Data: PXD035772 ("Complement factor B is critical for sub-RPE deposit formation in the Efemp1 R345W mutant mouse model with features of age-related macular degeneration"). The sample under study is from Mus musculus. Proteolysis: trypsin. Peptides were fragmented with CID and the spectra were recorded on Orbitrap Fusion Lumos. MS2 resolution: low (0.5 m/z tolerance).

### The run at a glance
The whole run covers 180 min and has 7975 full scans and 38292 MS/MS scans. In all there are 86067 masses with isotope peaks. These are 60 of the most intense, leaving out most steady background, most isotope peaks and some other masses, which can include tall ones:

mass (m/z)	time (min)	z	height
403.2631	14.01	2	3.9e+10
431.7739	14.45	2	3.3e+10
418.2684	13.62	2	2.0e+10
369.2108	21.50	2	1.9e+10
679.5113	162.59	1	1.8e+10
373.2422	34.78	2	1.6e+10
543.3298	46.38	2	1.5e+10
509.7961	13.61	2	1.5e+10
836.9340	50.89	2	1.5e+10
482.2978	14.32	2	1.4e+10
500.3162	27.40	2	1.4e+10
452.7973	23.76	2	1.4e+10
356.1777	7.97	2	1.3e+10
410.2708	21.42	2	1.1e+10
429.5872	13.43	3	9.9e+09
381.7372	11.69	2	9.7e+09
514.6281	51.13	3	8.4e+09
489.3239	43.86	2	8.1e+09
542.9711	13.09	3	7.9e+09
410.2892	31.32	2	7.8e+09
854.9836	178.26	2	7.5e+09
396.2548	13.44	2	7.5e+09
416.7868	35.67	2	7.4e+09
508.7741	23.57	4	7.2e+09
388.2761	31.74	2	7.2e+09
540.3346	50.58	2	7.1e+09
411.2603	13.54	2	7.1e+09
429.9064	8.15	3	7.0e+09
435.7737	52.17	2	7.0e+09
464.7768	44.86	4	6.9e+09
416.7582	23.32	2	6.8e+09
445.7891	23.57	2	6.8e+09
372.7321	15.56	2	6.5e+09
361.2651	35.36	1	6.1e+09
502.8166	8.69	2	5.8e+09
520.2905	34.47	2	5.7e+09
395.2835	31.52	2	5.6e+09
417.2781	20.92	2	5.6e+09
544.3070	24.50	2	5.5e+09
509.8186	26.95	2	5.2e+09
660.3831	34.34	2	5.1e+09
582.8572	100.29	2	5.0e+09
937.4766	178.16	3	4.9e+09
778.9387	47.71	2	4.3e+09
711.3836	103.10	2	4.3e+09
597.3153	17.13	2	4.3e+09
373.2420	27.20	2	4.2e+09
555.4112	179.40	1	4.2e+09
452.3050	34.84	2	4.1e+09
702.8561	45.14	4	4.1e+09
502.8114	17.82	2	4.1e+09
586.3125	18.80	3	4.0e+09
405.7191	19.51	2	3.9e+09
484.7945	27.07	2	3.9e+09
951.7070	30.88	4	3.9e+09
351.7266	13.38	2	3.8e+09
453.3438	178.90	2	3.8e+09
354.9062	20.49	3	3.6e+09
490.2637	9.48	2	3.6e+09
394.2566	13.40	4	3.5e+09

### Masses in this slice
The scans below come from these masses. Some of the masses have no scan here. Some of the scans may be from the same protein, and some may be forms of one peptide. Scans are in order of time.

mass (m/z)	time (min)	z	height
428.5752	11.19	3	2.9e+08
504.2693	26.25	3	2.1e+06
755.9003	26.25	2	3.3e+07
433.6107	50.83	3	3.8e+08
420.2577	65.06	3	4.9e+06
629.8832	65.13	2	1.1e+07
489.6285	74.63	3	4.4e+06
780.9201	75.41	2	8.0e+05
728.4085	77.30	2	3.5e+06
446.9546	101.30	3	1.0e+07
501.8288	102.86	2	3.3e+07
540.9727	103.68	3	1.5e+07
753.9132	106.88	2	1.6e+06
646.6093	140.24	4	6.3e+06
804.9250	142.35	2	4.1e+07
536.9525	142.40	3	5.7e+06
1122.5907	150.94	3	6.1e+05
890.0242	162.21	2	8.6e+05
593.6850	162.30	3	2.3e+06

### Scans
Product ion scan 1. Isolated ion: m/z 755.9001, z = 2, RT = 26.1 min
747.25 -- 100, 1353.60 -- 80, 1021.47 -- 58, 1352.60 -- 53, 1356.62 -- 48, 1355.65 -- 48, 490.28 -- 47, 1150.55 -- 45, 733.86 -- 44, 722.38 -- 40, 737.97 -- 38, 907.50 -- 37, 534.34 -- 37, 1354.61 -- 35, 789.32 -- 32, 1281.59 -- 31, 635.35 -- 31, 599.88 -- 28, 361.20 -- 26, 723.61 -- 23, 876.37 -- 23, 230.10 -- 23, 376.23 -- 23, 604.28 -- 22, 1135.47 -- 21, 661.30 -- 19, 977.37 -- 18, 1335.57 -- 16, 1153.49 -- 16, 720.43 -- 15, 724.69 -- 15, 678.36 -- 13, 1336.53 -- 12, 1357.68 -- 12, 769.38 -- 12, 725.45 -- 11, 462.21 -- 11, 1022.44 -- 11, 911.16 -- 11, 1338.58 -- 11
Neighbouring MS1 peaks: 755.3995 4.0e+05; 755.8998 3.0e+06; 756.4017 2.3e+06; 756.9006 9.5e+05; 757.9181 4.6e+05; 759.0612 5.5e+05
Suggested sequence: [TMT6plex]-MENGQSTGTK[TMT6plex]
Match confidence: high
Identified fragments:
b1	361.20
y1	376.23
a2	462.21
b2	490.28
y3	534.34
b3	604.28
y4	635.35
b4	661.30
y5	722.38
p-H2O++	747.25
b5	789.32
b6	876.37
y7	907.50
b7	977.37
y8	1021.47
y8 isotope	1022.44
b9	1135.47
y9	1150.55

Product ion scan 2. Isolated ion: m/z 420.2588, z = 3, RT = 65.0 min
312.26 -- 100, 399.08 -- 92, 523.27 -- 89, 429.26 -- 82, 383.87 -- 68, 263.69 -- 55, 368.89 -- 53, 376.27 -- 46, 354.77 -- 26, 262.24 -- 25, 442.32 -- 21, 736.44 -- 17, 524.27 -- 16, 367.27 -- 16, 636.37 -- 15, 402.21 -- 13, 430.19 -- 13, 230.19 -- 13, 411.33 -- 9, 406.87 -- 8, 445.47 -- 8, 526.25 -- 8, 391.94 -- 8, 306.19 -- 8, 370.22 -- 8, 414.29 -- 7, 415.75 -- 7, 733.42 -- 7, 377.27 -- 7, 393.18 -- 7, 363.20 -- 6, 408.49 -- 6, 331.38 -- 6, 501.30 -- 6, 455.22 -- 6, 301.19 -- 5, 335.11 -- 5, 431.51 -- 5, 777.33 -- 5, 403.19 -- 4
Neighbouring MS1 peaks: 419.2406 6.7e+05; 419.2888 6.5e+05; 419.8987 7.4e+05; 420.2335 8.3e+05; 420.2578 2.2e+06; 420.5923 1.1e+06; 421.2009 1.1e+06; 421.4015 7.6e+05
Suggested sequence: [TMT6plex]-AQPPLM[Oxidation]K[TMT6plex]
Match confidence: high
Identified fragments:
y2++	262.24
b3++	263.69
b1	301.19
b4++	312.26
y4++	367.27
b5++	368.89
y1	376.27
y1 isotope	377.27
b2-H2O	411.33
p-H2O+++	414.29
y5++	415.75
b2	429.26
b2 isotope	430.19
b6++	442.32
y2	523.27
y2 isotope	524.27
b3	526.25
y3	636.37
y4	733.42
b5	736.44

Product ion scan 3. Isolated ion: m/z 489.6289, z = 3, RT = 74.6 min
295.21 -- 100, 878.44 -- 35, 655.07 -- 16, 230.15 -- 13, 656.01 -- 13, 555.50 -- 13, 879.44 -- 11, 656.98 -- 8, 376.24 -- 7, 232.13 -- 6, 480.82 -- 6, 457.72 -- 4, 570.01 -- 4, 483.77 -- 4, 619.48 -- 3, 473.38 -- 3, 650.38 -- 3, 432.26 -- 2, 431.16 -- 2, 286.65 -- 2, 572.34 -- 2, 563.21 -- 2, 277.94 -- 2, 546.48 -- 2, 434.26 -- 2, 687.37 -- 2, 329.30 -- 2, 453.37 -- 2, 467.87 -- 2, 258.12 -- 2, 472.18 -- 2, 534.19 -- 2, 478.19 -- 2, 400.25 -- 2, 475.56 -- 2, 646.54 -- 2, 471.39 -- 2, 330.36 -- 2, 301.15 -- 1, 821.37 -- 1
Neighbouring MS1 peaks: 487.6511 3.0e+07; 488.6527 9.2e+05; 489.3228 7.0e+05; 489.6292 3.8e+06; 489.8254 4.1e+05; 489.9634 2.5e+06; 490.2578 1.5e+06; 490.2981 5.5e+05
Suggested sequence: [TMT6plex]-VAYSLDGRK[TMT6plex]
Match confidence: high
Identified fragments:
y3++	295.21
y1	376.24
p-H2O+++	483.77
b3	563.21
y8++	570.01
y3-NH3	572.34
b4	650.38
b6	878.44
b6 isotope	879.44

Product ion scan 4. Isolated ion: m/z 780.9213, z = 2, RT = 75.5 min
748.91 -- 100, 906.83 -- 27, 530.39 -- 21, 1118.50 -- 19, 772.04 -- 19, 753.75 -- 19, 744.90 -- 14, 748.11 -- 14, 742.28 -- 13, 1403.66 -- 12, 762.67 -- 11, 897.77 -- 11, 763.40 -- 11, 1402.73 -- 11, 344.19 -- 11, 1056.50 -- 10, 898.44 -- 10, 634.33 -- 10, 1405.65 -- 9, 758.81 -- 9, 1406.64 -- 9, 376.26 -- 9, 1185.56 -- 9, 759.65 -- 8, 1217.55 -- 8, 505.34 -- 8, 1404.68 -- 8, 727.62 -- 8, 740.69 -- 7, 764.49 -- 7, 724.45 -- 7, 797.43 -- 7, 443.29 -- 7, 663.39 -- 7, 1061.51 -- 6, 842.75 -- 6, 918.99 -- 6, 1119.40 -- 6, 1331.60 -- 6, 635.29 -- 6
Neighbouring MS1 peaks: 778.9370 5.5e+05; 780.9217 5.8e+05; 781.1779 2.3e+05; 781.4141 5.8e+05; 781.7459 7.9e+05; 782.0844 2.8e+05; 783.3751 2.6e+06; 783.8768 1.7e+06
Suggested sequence: [TMT6plex]-NVGYTYEEK[TMT6plex]
Match confidence: high
Identified fragments:
b1	344.19
y1	376.26
b2	443.29
y2	505.34
y3	634.33
b4	663.39
p-H2O++	772.04
y4	797.43
y5	898.44
b7	1056.50
y6	1061.51
y7	1118.50
y7 isotope	1119.40
b8	1185.56
y8	1217.55

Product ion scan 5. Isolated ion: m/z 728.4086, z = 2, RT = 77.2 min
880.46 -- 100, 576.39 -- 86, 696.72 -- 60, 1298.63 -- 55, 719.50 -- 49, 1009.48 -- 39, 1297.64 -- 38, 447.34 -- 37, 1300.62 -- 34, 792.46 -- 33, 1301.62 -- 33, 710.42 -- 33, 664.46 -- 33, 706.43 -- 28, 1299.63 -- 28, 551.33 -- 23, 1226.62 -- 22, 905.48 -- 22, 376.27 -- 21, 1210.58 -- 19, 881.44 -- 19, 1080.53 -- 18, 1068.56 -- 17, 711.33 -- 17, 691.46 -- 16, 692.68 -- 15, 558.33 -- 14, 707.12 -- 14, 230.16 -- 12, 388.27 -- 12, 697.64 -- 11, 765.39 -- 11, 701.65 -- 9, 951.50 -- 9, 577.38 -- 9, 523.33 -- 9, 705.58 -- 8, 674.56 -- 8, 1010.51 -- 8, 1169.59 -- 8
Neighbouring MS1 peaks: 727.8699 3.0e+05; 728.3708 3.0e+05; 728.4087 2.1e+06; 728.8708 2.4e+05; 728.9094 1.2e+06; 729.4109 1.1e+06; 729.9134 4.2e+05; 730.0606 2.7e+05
Suggested sequence: [TMT6plex]-GTYLTN[Deamidated]EAK[TMT6plex]
Match confidence: high
Identified fragments:
y1	376.27
b2	388.27
y2	447.34
a3	523.33
b3	551.33
y3-H2O	558.33
y3	576.39
y3 isotope	577.38
b4	664.46
y4	691.46
p-H2O++	719.50
b5	765.39
y5	792.46
b6	880.46
b6 isotope	881.44
y6	905.48
b7	1009.48
b7 isotope	1010.51
y7	1068.56
b8	1080.53
y8	1169.59

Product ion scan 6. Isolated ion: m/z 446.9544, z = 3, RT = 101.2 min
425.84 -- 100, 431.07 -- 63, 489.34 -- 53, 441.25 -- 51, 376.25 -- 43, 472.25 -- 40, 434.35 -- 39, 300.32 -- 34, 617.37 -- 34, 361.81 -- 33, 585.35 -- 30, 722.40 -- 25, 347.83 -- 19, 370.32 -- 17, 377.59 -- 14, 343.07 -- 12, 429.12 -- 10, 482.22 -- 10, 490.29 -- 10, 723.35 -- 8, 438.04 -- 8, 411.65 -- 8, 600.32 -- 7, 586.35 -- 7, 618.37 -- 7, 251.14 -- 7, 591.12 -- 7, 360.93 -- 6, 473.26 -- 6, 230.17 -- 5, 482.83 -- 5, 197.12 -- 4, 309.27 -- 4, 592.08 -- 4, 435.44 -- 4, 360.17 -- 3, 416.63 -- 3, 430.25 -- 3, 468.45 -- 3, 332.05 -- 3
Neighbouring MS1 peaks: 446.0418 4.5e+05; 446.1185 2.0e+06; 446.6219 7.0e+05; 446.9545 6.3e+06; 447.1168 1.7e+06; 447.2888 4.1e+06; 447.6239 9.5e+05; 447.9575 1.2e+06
Suggested sequence: [TMT6plex]-LELHQLK[TMT6plex]
Match confidence: high
Identified fragments:
y3++	309.27
b4++	361.81
y1	376.25
y4++	377.59
b5++	425.84
y5++	434.35
p-H2O+++	441.25
b2	472.25
b6++	482.22
y2	489.34
y2 isotope	490.29
b3	585.35
b3 isotope	586.35
y3-NH3	600.32
y3	617.37
y3 isotope	618.37
b4	722.40
b4 isotope	723.35

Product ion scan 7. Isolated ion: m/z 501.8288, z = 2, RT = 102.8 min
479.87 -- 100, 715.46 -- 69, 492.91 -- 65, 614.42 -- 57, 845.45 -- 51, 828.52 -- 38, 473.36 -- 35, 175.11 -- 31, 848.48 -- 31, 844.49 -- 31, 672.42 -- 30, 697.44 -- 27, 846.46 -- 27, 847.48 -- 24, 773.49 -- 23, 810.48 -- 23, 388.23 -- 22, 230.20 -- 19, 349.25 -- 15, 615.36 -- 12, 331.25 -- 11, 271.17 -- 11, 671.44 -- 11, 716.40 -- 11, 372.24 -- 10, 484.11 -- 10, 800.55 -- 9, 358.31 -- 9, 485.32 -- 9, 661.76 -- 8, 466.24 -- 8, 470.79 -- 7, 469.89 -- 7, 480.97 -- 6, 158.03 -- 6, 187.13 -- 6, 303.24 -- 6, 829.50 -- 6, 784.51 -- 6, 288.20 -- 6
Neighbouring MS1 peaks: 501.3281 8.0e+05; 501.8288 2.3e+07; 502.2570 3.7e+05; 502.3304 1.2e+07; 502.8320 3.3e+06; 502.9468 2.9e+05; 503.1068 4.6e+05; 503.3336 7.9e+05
Suggested sequence: [TMT6plex]-TGIITLR
Match confidence: fairly high
Could also be: [TMT6plex]-TGLLTLR (very low)
I/L variants: identical fragment masses.
Identified fragments for the first candidate:
y1-NH3	158.03
y1	175.11
y2-NH3	271.17
y2	288.20
a1	303.24
b1	331.25
y3-NH3	372.24
b2	388.23
a3	473.36
p-H2O++	492.91
b4	614.42
y6	672.42
b5-H2O	697.44
b5	715.46
b5 isotope	716.40
a6	800.55
b6-H2O	810.48
b6	828.52
b6 isotope	829.50

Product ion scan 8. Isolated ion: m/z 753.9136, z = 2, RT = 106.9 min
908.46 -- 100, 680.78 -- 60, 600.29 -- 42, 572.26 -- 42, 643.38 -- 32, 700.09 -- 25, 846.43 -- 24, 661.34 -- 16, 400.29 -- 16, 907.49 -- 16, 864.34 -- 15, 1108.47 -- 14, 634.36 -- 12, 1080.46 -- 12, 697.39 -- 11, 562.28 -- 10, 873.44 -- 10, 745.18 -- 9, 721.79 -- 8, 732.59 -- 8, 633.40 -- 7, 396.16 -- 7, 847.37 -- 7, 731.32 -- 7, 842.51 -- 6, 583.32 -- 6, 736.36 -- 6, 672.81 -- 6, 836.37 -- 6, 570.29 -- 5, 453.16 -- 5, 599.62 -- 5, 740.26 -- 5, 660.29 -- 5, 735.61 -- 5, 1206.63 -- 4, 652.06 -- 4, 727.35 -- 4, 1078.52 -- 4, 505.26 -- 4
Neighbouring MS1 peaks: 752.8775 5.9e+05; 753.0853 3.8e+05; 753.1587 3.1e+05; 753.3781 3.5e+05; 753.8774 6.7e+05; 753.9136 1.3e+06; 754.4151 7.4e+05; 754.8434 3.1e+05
Suggested sequence: [TMT6plex]-AFNVPDEEK[TMT6plex]
Match confidence: high
Identified fragments:
y2	505.26
b3	562.28
a4	633.40
y3	634.36
b4-H2O	643.38
b4	661.34
y4-H2O	731.32
b5-H2O	740.26
p-H2O++	745.18
y5	846.43
y5 isotope	847.37
b6	873.44
y8	1206.63

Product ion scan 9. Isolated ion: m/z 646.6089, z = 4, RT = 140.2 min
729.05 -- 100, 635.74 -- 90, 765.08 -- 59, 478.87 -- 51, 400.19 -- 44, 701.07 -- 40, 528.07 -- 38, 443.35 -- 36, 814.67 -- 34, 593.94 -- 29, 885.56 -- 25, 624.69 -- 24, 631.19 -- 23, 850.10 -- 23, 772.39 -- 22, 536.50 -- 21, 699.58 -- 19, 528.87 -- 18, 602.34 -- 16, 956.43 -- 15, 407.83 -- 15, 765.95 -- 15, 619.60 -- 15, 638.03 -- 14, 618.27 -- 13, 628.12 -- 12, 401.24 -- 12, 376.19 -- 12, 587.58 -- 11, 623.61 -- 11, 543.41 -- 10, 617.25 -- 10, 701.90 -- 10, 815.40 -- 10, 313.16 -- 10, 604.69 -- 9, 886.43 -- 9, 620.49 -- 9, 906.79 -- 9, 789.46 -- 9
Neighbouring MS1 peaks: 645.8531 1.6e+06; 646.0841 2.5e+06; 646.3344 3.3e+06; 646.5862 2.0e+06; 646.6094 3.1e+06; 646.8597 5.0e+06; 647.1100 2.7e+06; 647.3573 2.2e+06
Suggested sequence: [TMT6plex]-DAGEGLLAVQITDQEGK[TMT6plex]PQR
Match confidence: high
Identified fragments:
y3	400.19
y3 isotope	401.24
y5++	407.83
b7++	443.35
b8++	478.87
y7++	536.50
y8++	593.94
b4	602.34
b12++	699.58
y10++	701.07
y11++	765.08
b6	772.39
y12++ or y5	814.67
y13++	850.10
b7 or b15++	885.56
y14++	906.79
b8	956.43

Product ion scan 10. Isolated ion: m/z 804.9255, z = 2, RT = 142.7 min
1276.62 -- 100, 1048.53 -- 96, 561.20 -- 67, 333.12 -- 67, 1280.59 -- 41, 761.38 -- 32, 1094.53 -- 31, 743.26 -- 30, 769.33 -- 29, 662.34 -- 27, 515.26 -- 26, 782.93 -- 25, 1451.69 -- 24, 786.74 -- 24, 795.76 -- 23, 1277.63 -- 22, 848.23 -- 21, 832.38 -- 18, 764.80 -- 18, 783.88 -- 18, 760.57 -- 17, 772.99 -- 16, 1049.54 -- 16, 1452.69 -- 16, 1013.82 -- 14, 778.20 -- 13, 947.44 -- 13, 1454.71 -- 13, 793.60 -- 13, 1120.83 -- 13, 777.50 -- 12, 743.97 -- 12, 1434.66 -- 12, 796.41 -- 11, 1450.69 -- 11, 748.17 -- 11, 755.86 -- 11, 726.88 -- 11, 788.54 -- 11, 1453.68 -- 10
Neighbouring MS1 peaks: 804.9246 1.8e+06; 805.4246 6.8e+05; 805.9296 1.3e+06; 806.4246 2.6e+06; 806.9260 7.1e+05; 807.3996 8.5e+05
Suggested sequence: [TMT6plex]-VGEFVATDLDTGR
Match confidence: high
Identified fragments:
y3	333.12
b3	515.26
y5	561.20
b4	662.34
b5-H2O	743.26
b5	761.38
p-H2O++	795.76
b6	832.38
y8	848.23
y9	947.44
b8	1048.53
b8 isotope	1049.54
y10	1094.53
b10	1276.62
b10 isotope	1277.63
y12	1280.59
b12	1434.66

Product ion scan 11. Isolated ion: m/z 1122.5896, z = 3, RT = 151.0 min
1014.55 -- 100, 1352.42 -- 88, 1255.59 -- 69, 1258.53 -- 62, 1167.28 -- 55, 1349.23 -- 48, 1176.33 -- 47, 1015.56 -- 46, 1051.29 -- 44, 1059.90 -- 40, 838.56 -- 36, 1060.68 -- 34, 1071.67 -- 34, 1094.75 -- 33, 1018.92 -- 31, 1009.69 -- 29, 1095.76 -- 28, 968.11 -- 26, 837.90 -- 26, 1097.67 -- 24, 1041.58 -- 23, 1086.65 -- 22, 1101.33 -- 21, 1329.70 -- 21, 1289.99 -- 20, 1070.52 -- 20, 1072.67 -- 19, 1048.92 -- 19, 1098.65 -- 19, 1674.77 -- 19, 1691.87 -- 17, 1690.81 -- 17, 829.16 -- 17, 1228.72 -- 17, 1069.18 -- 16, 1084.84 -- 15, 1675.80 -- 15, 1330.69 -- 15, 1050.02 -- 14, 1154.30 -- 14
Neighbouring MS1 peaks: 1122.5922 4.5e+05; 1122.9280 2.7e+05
Suggested sequence: [TMT6plex]-IVQTYHVNM[Oxidation]AGTNPYTTITPQEINGK[TMT6plex] via the M+1 peak
Match confidence: very low
Could also be: [TMT6plex]-IVQTYHVNM[Oxidation]AGTN[Deamidated]PYTTITPQEINGK[TMT6plex] (very low); [TMT6plex]-IVQTYHVN[Deamidated]M[Oxidation]AGTNPYTTITPQEINGK[TMT6plex] (very low); [TMT6plex]-IVQTYHVNM[Oxidation]AGTNPYTTITPQEIN[Deamidated]GK[TMT6plex] (very low)
Identified fragments for the first candidate:
b13-H2O++	829.16
b13++	837.90
b15++	968.11
b16-H2O++	1009.69
y7	1014.55
y7 isotope	1015.56
b16++	1018.92
b17++	1069.18
b7	1070.52
y8-H2O	1097.67
y8-H2O isotope	1098.65
b19-H2O++	1167.28
b19++	1176.33
y9	1228.72
y10	1329.70
y10 isotope	1330.69
b13	1674.77
b13 isotope	1675.80
y13	1690.81
y13 isotope	1691.87

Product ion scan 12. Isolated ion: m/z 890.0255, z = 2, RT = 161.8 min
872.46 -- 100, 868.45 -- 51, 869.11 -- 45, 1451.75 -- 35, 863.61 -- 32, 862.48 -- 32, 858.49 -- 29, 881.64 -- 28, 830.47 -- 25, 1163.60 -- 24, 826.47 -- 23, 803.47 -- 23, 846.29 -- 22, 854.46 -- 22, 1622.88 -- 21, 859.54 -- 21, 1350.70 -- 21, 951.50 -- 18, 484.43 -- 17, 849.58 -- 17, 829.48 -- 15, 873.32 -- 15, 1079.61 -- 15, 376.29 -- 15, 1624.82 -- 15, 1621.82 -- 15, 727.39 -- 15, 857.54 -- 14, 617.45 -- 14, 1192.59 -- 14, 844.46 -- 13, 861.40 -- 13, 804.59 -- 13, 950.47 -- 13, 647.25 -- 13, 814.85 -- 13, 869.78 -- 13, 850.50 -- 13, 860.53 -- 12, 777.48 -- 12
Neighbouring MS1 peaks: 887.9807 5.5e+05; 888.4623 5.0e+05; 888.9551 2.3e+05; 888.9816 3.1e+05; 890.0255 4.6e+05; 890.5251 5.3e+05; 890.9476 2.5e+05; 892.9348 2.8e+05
Suggested sequence: [TMT6plex]-VTGTLQFGELQK[TMT6plex]
Match confidence: fairly high
Identified fragments:
y1	376.29
y3	617.45
y9++	647.25
y5	803.47
y5 isotope	804.59
b6	829.48
y6	950.47

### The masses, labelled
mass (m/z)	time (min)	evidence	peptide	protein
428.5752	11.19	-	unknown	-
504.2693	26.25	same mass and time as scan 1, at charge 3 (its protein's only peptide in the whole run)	[TMT6plex]-MENGQSTGTK[TMT6plex]	Puf60 (rests on one peptide)
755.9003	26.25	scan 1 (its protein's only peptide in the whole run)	[TMT6plex]-MENGQSTGTK[TMT6plex]	Puf60 (rests on one peptide)
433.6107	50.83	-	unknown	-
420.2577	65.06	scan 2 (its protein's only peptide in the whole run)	[TMT6plex]-AQPPLM[Oxidation]K[TMT6plex]	Actr10 (rests on one peptide)
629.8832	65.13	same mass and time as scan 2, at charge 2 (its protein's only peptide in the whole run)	[TMT6plex]-AQPPLM[Oxidation]K[TMT6plex]	Actr10 (rests on one peptide)
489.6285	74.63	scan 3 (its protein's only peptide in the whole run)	[TMT6plex]-VAYSLDGRK[TMT6plex]	Mfge8 (rests on one peptide)
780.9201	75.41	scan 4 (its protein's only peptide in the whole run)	[TMT6plex]-NVGYTYEEK[TMT6plex]	Sp110 (rests on one peptide)
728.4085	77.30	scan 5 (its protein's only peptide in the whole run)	[TMT6plex]-GTYLTN[Deamidated]EAK[TMT6plex]	Cadm2 (rests on one peptide)
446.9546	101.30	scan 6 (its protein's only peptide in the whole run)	[TMT6plex]-LELHQLK[TMT6plex]	Mcur1 (rests on one peptide)
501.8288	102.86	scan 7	[TMT6plex]-TGIITLR	Dsg1a (or a close relative)
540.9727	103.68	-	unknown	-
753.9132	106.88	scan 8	[TMT6plex]-AFNVPDEEK[TMT6plex]	Fat4
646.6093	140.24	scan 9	[TMT6plex]-DAGEGLLAVQITDQEGK[TMT6plex]PQR	Flnb
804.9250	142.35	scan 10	[TMT6plex]-VGEFVATDLDTGR	Dsg1a (or a close relative)
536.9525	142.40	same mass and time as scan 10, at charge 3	[TMT6plex]-VGEFVATDLDTGR	Dsg1a (or a close relative)
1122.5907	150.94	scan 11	[TMT6plex]-IVQTYHVNM[Oxidation]AGTNPYTTITPQEINGK[TMT6plex] via the M+1 peak (only a guess)	Actn1, if the peptide is right
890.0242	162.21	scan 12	[TMT6plex]-VTGTLQFGELQK[TMT6plex]	Cspg4
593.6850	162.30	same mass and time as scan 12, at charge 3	[TMT6plex]-VTGTLQFGELQK[TMT6plex]	Cspg4

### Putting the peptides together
- Scans 7 and 10: 2 peptides of Desmoglein-1-alpha (Dsg1a, Q61495). These scans cover residues 404-416 and 439-445 of its 1057 residues. Each could also come from a close relative.